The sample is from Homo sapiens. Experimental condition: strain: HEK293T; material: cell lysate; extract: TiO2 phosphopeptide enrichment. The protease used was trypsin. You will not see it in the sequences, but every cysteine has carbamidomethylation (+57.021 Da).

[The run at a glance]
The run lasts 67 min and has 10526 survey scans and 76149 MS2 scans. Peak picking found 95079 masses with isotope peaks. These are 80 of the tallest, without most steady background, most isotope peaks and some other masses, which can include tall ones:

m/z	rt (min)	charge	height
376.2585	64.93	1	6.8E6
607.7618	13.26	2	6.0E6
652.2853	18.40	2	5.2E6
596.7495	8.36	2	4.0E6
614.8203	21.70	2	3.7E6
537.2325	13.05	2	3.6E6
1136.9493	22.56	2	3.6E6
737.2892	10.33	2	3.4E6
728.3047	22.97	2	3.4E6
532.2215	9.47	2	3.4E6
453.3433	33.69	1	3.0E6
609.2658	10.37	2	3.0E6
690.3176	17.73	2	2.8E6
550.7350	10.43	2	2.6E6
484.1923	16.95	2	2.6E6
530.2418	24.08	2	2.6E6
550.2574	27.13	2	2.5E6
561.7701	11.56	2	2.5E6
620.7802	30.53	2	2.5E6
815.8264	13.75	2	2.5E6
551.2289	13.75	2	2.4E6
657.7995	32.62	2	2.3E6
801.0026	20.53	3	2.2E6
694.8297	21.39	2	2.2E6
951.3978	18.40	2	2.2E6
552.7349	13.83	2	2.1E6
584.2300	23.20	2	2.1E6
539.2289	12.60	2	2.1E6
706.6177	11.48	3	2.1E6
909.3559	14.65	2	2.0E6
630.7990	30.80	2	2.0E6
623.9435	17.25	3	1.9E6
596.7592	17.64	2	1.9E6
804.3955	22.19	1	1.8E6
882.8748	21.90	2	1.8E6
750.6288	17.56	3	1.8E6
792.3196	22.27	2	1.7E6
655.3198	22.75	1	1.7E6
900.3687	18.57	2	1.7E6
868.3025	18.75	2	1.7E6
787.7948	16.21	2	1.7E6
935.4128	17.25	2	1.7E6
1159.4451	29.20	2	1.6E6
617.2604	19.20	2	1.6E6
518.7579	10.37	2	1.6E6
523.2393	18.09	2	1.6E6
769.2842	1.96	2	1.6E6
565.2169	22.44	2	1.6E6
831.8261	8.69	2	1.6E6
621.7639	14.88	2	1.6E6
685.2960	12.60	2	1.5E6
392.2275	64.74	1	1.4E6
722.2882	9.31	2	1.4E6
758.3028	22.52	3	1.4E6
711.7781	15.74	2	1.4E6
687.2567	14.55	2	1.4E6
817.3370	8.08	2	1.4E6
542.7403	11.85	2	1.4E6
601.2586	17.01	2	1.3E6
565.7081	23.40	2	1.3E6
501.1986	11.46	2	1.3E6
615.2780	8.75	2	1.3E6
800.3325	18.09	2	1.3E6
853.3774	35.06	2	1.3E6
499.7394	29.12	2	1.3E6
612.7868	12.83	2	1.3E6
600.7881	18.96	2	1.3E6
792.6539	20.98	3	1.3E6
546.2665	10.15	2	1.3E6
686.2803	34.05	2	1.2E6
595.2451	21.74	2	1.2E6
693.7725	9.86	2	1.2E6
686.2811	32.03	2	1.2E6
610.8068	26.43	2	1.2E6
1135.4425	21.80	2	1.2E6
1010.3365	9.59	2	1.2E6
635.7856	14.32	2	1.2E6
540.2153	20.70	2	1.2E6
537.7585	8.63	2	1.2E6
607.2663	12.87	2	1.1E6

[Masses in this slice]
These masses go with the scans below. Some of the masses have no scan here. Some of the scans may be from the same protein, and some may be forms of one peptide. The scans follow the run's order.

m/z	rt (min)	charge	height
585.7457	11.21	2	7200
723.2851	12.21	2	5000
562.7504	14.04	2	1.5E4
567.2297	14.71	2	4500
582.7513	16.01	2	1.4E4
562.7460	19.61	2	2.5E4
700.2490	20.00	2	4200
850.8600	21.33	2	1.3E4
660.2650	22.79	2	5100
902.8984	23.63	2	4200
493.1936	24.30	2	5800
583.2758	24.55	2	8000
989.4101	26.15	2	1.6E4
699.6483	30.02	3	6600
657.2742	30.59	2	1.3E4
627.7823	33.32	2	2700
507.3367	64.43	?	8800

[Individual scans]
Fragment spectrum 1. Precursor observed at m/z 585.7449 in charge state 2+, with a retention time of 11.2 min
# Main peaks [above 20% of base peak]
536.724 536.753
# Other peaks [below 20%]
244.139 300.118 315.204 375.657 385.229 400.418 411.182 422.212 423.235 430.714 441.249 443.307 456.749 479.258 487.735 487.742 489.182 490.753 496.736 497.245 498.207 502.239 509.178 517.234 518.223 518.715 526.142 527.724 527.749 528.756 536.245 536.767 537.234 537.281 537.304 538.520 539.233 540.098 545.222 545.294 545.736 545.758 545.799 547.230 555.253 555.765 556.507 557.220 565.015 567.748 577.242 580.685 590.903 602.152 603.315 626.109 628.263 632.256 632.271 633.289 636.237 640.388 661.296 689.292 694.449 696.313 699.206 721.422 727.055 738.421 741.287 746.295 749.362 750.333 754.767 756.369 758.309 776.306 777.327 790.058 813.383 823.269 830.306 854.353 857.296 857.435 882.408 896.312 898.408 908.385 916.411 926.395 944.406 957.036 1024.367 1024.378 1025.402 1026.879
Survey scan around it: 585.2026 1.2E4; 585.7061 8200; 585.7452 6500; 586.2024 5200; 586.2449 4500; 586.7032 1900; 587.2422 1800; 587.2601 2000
Candidates:
  RCPMSGS(+79.97)PAK	99%
Source protein: Mitogen-activated protein kinase kinase kinase kinase 3 (MAP4K3, Q8IVH8)
Assignments: b2-NH3+ = 300.118, y3+ = 315.204, y5-H3PO4+ = 441.249, parent-H3PO4++ = 536.753, y5+ = 539.233, parent-NH3++ = 577.242, b5+ = 632.271, a6+ = 661.296, b6+ = 689.292, y8-H3PO4+ = 756.369, b7-H3PO4+ = 758.309, y8+ = 854.353, y9-H3PO4+ = 916.411, b9-H3PO4+ = 926.395, b9+ = 1024.378

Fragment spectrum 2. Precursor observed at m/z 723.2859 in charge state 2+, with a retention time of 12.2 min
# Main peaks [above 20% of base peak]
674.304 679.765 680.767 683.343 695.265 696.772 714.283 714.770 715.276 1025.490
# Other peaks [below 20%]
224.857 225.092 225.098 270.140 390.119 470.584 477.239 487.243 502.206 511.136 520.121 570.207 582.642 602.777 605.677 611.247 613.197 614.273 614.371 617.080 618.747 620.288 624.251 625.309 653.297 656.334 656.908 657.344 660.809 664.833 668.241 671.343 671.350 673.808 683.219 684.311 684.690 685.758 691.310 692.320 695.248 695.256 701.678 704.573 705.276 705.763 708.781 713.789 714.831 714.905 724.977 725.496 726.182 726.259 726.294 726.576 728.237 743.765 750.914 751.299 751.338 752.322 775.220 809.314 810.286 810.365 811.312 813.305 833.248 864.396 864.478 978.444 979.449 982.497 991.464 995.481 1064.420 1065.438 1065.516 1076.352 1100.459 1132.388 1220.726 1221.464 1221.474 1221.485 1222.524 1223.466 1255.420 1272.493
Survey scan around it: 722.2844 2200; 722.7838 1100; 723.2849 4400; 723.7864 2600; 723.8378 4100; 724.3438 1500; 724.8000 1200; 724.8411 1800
Candidates:
  SHY(+79.97)NINCNSTR	90%
Source protein: Protein diaphanous homolog 3 (DIAPH3, Q9NSV4)
Assignments: b2+ = 225.098, y4+ = 477.239, y9++ = 611.247, parent-H3PO4++ = 674.304, y10++ = 679.765, b5+ = 695.256, parent-H2O++ = 714.283, parent-NH3++ = 714.770, parent-NH3++ iso1 = 715.276, y7+ = 864.396, y8+ = 978.444, y9+ = 1221.474

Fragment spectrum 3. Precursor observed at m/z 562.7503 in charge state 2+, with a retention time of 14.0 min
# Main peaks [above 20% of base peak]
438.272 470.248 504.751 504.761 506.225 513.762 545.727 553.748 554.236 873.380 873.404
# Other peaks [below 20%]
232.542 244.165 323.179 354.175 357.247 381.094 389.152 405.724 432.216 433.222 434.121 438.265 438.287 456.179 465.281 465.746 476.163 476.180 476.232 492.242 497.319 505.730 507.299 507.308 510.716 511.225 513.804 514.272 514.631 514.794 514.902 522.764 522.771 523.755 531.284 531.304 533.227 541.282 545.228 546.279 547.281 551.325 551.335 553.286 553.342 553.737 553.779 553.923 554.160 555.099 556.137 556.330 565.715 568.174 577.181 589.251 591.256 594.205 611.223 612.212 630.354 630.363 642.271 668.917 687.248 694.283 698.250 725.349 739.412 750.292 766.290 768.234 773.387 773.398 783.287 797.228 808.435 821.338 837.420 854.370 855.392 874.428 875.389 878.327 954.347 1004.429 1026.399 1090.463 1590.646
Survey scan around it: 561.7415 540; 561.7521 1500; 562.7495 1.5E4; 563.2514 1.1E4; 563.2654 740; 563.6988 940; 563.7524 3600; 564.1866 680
Candidates:
  NHY(+79.97)VVGAER	99%
Source protein: Homeobox protein EMX1 (EMX1, Q04741) (or a close relative)
Assignments: y4+ = 432.216, y8++ = 505.730, parent-H3PO4++ = 513.762, y5+ = 531.284, parent-H2O++ = 553.748, parent-NH3++ = 554.236, b4-NH3+ = 577.181, b4+ = 594.205, y6+ = 630.354, b6+ = 750.292, b7+ = 821.338, y7+ = 873.380

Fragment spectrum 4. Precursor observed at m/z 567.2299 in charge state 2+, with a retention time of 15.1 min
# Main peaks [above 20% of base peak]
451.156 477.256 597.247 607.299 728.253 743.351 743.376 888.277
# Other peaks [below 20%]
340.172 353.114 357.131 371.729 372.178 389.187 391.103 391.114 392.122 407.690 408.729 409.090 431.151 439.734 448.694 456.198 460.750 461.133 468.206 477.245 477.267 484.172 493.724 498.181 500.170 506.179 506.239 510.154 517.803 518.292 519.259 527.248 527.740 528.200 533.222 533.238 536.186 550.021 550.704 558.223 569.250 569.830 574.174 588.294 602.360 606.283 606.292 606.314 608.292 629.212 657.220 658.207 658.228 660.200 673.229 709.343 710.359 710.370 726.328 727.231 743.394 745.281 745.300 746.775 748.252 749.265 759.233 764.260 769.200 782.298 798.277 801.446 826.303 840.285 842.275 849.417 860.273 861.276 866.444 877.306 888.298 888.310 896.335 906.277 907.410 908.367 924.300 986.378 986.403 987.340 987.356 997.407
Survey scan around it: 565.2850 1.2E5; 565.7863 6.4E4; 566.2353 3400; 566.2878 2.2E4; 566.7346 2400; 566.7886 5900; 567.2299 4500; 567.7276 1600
Candidates:
  FY(+79.97)HEACVK	99%
Source protein: Histone-lysine N-methyltransferase NSD2 (NSD2, O96028)
Assignments: y6++ = 372.178, y3-NH3+ = 389.187, b2+ = 391.103, y4+ = 477.245, a3+ = 500.170, b3-H2O+ = 510.154, parent-H2O++ = 558.223, y5+ = 606.292, a4+ = 629.212, b4+ = 657.220, y6-NH3+ = 726.328, b5+ = 728.253, y6+ = 743.351, a6+ = 860.273, b6+ = 888.277, y7+ = 986.378, b7+ = 987.340

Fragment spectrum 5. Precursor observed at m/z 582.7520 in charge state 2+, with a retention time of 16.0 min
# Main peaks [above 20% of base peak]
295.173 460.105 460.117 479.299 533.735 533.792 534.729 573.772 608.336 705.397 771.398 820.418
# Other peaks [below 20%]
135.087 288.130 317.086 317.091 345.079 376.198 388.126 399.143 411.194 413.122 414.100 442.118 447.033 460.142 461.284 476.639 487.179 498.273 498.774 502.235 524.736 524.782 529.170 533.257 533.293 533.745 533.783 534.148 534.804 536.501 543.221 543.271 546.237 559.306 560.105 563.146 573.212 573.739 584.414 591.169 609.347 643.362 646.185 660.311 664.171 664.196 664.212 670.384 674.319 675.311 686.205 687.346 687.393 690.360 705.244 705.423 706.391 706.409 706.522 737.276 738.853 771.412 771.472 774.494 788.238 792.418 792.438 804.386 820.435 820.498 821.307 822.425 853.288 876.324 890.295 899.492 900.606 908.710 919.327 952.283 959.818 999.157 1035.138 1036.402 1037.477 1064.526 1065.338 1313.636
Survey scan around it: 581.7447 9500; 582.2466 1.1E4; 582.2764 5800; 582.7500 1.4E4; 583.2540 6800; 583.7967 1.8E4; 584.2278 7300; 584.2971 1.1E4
Candidates:
  TY(+79.97)DPEGFKK	95%
Source protein: Diphosphoinositol polyphosphate phosphohydrolase 3-alpha (NUDT10, Q8NFP7) (or a close relative)
Assignments: a2+ = 317.091, b2+ = 345.079, b3+ = 460.117, y4-H2O+ = 461.284, y4+ = 479.299, parent-H2O++ = 573.739, y5+ = 608.336, b5+ = 686.205, y6-H2O+ = 687.393, y6+ = 705.397, y7+ = 820.418, b7+ = 890.295

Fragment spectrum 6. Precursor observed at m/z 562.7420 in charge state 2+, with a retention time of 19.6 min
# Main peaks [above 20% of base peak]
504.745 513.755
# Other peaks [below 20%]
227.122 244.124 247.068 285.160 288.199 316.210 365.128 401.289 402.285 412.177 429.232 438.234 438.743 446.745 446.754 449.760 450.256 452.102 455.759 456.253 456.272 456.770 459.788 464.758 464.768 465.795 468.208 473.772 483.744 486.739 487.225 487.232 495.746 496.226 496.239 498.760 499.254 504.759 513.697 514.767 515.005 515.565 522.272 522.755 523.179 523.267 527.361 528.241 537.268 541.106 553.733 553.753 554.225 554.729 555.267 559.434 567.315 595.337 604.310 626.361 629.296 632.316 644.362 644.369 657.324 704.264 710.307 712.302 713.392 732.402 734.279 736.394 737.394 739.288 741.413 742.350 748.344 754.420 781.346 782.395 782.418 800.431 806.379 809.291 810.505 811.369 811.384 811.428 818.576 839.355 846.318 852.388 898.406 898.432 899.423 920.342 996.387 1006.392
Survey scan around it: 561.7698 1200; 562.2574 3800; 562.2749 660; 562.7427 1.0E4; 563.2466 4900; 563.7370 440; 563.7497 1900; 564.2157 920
Candidates:
  KSS(+79.97)SSS(+79.97)LLR	40%
  KSS(+79.97)S(+79.97)SSLLR	20%
  KSS(+79.97)SS(+79.97)SLLR	15%
  KS(+79.97)SSSS(+79.97)LLR	10%
Source protein: Transmembrane protein 237 (TMEM237, Q96Q45)
Assignments (top candidate): b3-H3PO4+ = 285.160, y2+ = 288.199, b3-H2O+ = 365.128, y3+ = 401.289, parent-H3PO4++ = 513.755, parent-H2O++ = 553.733, parent-NH3++ = 554.225, parent-NH3++ iso1 = 554.729, y6-H3PO4+ = 644.369, b7-H3PO4+ = 739.288, y6+ = 742.350, y7-H3PO4+ = 811.369, b8-H3PO4+ = 852.388, y8-H3PO4+ = 898.406, y8+ = 996.387

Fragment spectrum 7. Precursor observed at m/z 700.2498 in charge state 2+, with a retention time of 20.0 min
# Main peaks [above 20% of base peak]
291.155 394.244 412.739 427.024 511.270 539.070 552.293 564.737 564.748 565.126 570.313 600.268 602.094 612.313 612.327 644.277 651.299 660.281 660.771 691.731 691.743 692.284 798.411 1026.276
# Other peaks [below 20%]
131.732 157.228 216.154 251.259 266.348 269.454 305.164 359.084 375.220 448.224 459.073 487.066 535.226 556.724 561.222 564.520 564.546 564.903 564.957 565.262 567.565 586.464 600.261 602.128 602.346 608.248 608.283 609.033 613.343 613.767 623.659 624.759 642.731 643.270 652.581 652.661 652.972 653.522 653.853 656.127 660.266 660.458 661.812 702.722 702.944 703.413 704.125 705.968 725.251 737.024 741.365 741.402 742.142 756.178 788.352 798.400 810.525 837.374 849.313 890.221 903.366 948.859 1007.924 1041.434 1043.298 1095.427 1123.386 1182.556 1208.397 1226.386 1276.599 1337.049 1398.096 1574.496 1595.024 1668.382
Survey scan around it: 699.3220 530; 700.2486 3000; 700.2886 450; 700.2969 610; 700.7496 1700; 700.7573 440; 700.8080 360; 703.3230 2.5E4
Candidates:
  DY(+79.97)Y(+79.97)WTHQAR	99%
Source protein: Histone-lysine N-methyltransferase NSD2 (NSD2, O96028)
Assignments: y4+ = 511.270, b3+ = 602.094, y5+ = 612.327, y8++ = 642.731, parent-NH3++ = 691.731, y6+ = 798.400, b6+ = 1026.276, y7+ = 1041.434

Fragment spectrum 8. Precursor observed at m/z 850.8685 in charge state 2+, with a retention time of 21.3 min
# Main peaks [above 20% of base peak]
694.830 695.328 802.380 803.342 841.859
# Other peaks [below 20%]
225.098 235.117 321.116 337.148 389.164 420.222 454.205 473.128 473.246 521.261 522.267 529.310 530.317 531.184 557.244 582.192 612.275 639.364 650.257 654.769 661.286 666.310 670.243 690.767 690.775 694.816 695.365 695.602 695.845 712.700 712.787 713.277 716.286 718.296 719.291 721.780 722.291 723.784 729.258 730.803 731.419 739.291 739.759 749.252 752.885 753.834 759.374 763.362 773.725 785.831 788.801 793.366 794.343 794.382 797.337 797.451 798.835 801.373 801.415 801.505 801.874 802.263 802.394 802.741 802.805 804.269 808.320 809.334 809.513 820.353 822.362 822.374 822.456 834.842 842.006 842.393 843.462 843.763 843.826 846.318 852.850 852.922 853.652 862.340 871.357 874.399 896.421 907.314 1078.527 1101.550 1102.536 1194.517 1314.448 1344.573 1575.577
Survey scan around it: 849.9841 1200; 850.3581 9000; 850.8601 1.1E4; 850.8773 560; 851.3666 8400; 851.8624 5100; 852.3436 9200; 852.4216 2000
Candidates:
  ELNY(+79.97)NLDTHTSTGR	90%
Source protein: Protein diaphanous homolog 3 (DIAPH3, Q9NSV4)
Assignments: y4+ = 420.222, y5+ = 521.261, b4-H2O+ = 582.192, y7+ = 759.374, parent-H3PO4++ = 801.874, b6-H2O+ = 809.334, parent-H2O++ = 841.859, y8+ = 874.399, y10+ = 1101.550, y11+ = 1344.573

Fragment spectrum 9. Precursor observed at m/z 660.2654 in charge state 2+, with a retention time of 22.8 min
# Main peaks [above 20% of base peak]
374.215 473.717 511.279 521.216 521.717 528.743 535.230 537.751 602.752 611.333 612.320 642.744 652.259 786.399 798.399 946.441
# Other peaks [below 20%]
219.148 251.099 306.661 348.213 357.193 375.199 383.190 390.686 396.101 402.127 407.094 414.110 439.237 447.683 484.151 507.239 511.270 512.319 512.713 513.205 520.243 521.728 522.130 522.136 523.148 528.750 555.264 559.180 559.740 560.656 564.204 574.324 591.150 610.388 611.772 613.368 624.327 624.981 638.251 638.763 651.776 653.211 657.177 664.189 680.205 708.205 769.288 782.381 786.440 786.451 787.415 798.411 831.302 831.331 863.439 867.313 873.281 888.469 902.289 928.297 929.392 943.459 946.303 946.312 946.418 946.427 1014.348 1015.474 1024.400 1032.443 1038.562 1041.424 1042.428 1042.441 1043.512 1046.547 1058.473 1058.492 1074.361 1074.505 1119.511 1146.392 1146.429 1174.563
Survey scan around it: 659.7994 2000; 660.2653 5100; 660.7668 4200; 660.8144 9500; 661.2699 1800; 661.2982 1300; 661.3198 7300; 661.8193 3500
Against scan 7, the neutral mass is about 79.97 Da lighter. The peaks in common include scan 7's y4+, y5+, y6+ and y7+. Shifted by that mass, divided by the ion's charge: scan 7's b3+ to 522.130, b6+ to 946.312, y8++ to 602.752.
Candidates:
  DYY(+79.97)WTHQAR	99%
Source protein: Histone-lysine N-methyltransferase NSD2 (NSD2, O96028)
Assignments: a2+ = 251.099, y5++ = 306.661, y3-NH3+ = 357.193, y3+ = 374.215, y4+ = 511.270, y7-NH3++ = 512.713, y7++ = 521.216, y7++ iso1 = 521.717, b3+ = 522.130, b8-H2O++ = 564.204, y8++ = 602.752, y5+ = 612.320, b4+ = 708.205, y6+ = 798.399, b6-H2O+ = 928.297, b6+ = 946.312, y7-NH3+ = 1024.400, y7+ = 1041.424, b7+ = 1074.361
Likely interfering peptide: FVQCPDGELQK, 2+, precursor 660.82. Ions: b3+ = 375.199, b4+ = 535.230, y7+ = 786.399, y8+ = 946.427

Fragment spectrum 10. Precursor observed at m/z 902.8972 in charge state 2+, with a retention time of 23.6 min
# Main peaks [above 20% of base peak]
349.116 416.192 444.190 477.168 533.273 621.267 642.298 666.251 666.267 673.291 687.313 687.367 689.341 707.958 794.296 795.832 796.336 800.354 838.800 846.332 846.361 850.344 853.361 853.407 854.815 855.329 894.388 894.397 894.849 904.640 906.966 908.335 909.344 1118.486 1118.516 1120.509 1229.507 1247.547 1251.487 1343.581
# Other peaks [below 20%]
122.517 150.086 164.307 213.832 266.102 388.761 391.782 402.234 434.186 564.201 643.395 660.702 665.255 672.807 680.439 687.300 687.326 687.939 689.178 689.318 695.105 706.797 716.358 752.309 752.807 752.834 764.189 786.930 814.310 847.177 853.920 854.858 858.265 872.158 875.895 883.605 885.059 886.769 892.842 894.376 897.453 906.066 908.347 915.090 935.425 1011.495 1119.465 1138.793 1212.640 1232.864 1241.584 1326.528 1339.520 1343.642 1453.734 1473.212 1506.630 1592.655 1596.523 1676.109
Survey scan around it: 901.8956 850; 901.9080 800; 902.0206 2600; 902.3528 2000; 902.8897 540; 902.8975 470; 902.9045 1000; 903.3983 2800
Candidates:
  LTSCPQPLNETSY(+79.97)SK	99%
Source protein: Transcription factor TFIIIB component B'' homolog (BDP1, A6H8Y1)
Assignments: TSC internal = 349.116, b4-H2O+ = 444.190, y3+ = 477.168, y4+ = 564.201, y5+ = 665.255, b6+ = 687.313, y12++ = 752.309, y12++ iso1 = 752.807, y6+ = 794.296, y13++ = 795.832, y13++ iso1 = 796.336, y14++ = 846.361, parent-H3PO4++ = 853.920, parent-NH3++ = 894.376, b8+ = 897.453, y7+ = 908.335, b9+ = 1011.495, y9+ = 1118.486, y10-NH3+ = 1229.507, b11+ = 1241.584, y11+ = 1343.581

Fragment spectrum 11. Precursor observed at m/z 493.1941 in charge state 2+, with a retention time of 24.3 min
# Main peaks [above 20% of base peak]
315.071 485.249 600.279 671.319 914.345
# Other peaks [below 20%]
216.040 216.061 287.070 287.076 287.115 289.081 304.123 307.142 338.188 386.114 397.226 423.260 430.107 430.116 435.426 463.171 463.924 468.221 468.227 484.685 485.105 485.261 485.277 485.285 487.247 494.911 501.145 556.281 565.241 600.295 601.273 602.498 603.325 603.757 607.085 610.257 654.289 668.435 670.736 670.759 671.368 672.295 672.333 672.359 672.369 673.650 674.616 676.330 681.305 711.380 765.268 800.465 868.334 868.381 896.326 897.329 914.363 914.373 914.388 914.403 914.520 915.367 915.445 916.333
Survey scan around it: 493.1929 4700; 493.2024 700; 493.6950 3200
Candidates:
  AY(+79.97)ADFYR	99%
Source protein: Cytochrome c oxidase subunit 6C (COX6C, P09669)
Assignments: a2+ = 287.076, b2+ = 315.071, y2+ = 338.188, b3+ = 386.114, y3-NH3+ = 468.227, parent-NH3++ = 484.685, y3+ = 485.249, b4+ = 501.145, y4+ = 600.279, y5-NH3+ = 654.289, y5+ = 671.319, y6-H2O+ = 896.326, y6-NH3+ = 897.329, y6+ = 914.345

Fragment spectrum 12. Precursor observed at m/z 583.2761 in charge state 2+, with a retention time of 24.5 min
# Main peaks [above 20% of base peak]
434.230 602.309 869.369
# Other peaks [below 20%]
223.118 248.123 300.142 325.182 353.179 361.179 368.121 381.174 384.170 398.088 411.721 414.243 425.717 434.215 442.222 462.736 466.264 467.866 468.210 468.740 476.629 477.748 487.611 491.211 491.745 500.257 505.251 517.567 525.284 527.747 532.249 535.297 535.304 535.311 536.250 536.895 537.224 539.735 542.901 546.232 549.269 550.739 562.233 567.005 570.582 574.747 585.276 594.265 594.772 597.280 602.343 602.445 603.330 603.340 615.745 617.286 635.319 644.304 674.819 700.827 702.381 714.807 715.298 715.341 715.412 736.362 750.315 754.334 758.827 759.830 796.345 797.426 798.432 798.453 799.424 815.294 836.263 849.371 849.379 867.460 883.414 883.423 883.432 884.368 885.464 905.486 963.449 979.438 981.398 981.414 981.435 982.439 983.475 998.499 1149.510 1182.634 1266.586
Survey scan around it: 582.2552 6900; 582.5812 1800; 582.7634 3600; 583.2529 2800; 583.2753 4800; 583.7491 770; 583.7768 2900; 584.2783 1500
Candidates:
  LSS(+79.97)PVPAVCR	85%
  LS(+79.97)SPVPAVCR	15%
Source protein: Ribonuclease H2 subunit A (RNASEH2A, O75792)
Assignments (top candidate): b3+ = 368.121, y3+ = 434.215, y8-H3PO4++ = 434.230, b5-H3PO4+ = 466.264, y9-H3PO4++ = 477.748, y4+ = 505.251, b5-H2O+ = 546.232, y5-NH3+ = 585.276, y5+ = 602.309, y7+ = 798.432, y8-H3PO4+ = 867.460

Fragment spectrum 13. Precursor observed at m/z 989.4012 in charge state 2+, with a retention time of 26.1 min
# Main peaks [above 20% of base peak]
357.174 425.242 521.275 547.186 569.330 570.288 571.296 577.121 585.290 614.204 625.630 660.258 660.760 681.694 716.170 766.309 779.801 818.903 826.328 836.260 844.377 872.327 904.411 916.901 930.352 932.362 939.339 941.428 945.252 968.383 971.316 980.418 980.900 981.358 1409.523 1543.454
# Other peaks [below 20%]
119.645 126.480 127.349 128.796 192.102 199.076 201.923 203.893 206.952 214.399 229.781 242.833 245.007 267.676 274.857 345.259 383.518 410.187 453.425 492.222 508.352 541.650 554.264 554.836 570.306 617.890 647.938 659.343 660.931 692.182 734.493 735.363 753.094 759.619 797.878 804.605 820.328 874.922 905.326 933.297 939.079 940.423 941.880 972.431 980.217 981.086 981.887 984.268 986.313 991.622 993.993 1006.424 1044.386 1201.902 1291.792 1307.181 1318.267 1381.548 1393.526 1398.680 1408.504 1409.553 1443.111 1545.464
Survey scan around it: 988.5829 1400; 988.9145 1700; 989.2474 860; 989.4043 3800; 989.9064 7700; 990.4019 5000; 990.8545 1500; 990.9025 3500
Candidates:
  LQDLDTDY(+79.97)GSGYPNDPK	75%
Source protein: Ribonuclease H2 subunit A (RNASEH2A, O75792), if the peptide is right
Assignments: b3+ = 357.174, y5+ = 570.288, b5+ = 585.290, parent-H3PO4++ = 940.423, parent-H2O++ = 980.418, parent-NH3++ = 980.900, b8+ = 1044.386, y12+ = 1393.526, b12+ = 1408.504

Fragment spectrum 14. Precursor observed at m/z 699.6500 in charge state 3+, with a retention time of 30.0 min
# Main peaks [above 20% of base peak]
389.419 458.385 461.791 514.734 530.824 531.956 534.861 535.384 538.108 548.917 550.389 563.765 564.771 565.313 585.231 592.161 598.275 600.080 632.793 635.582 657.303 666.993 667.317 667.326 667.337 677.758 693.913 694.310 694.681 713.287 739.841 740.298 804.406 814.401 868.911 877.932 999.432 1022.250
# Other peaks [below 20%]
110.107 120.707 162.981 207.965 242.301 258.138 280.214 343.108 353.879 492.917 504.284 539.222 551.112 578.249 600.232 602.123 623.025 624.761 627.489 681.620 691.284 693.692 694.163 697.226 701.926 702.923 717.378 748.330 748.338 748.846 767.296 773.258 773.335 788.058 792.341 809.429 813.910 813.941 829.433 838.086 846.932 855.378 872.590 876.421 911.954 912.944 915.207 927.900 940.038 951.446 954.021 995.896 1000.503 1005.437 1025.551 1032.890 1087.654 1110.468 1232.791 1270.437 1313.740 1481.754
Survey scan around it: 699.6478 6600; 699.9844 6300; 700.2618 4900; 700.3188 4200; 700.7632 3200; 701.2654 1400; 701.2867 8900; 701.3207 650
Candidates:
  VY(+79.97)ELQASRVS(+79.97)SDVIDQK	80%
  VY(+79.97)ELQAS(+79.97)RVSSDVIDQK	15%
Source protein: Eukaryotic translation initiation factor 3 subunit L (EIF3L, Q9Y262)
Assignments (top candidate): b2+ = 343.108, b9++ = 563.765, b4+ = 585.231, b10-H3PO4++ = 598.275, y11++ = 657.303, parent-H3PO4+++ = 666.993, parent-H3PO4+++ iso1 = 667.326, b5+ = 713.287, y6+ = 717.378, y13-NH3++ = 748.338, b13-H3PO4++ = 748.846, b6-NH3+ = 767.296, y7+ = 804.406, y15-H2O++ = 868.911, y15++ = 877.932, y16++ = 999.432

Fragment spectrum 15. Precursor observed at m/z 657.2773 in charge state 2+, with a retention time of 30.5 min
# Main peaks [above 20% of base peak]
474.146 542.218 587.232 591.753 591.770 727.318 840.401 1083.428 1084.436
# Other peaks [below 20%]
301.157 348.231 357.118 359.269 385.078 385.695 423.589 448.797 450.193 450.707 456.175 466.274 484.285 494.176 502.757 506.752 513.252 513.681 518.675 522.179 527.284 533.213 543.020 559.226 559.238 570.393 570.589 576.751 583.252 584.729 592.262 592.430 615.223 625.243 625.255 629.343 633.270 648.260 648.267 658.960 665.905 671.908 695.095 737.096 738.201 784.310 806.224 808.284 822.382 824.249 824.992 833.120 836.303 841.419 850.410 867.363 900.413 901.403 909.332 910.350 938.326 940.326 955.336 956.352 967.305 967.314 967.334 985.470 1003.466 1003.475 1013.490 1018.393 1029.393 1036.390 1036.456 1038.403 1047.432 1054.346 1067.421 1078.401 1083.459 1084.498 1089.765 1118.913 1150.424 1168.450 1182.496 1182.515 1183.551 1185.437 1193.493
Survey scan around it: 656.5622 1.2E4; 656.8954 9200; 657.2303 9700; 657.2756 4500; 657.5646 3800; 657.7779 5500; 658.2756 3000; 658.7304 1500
Candidates:
  MVY(+79.97)IY(+79.97)HSLK	99%
Source protein: Ribosomal oxygenase 2 (RIOX2, Q8IUF8)
Assignments: Y(+79.97)I internal = 357.118, y4-H2O+ = 466.274, b3+ = 474.146, y4+ = 484.285, IY(+79.97)H internal = 494.176, b7-H2O++ = 518.675, y7-H2O++ = 533.213, y7++ = 542.218, a4+ = 559.238, b4+ = 587.232, y8++ = 591.753, parent-H2O++ = 648.267, y5+ = 727.318, y6-H2O+ = 822.382, y6+ = 840.401, b6+ = 967.314, b7+ = 1054.346, y7+ = 1083.428, y7+ iso1 = 1084.436, y8+ = 1182.496

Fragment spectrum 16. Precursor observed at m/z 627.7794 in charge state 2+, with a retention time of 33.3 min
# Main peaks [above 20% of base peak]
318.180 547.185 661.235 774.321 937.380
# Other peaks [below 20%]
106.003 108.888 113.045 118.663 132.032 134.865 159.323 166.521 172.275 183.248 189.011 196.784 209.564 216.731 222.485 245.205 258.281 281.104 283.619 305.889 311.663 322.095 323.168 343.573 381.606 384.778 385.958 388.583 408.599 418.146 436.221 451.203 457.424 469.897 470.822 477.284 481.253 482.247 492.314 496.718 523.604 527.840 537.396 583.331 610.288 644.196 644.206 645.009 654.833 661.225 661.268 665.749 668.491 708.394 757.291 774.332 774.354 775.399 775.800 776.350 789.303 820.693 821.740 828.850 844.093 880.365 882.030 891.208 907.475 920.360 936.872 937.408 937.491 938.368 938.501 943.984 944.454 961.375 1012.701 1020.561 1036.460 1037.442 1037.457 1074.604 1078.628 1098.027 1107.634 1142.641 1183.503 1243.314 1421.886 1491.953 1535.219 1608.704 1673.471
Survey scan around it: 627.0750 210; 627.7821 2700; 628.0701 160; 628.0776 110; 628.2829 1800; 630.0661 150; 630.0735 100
Candidates:
  AFVYINEY(+79.97)R	99%
Source protein: Histone-lysine N-methyltransferase SUV39H1 (SUV39H1, O43463)
Assignments: b3+ = 318.180, y2+ = 418.146, b4+ = 481.253, y3+ = 547.185, y4-NH3+ = 644.206, y4+ = 661.235, y5-NH3+ = 757.291, y5+ = 774.321, y6-NH3+ = 920.360, y6+ = 937.380, y7+ = 1036.460, y8+ = 1183.503

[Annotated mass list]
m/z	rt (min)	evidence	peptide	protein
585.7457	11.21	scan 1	RCPMSGS(+79.97)PAK	MAP4K3
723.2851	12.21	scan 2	SHY(+79.97)NINCNSTR	DIAPH3
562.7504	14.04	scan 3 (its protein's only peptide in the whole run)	NHY(+79.97)VVGAER	EMX1 (or a close relative) (rests on one peptide)
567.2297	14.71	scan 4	FY(+79.97)HEACVK	NSD2
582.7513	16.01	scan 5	TY(+79.97)DPEGFKK	NUDT10 (or a close relative)
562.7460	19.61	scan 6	KSS(+79.97)SSS(+79.97)LLR (site uncertain)	TMEM237
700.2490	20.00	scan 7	DY(+79.97)Y(+79.97)WTHQAR	NSD2
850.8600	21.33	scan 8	ELNY(+79.97)NLDTHTSTGR	DIAPH3
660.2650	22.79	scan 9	DYY(+79.97)WTHQAR	NSD2
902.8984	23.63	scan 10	LTSCPQPLNETSY(+79.97)SK	BDP1
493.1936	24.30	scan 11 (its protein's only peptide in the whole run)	AY(+79.97)ADFYR	COX6C (rests on one peptide)
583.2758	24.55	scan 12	LSS(+79.97)PVPAVCR (site uncertain)	RNASEH2A
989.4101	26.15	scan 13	LQDLDTDY(+79.97)GSGYPNDPK (uncertain)	RNASEH2A, if the peptide is right
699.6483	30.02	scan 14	VY(+79.97)ELQASRVS(+79.97)SDVIDQK (site uncertain)	EIF3L
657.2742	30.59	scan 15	MVY(+79.97)IY(+79.97)HSLK	RIOX2
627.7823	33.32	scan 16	AFVYINEY(+79.97)R	SUV39H1
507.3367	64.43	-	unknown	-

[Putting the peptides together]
- Scans 2 and 8: 2 peptides of Protein diaphanous homolog 3 (DIAPH3, Q9NSV4). These scans cover residues 1119-1129 and 1135-1148 of its 1193 residues.
- Scans 4, 7 and 9: 2 peptides of Histone-lysine N-methyltransferase NSD2 (NSD2, O96028). These scans cover residues 738-745 and 927-935 of its 1365 residues.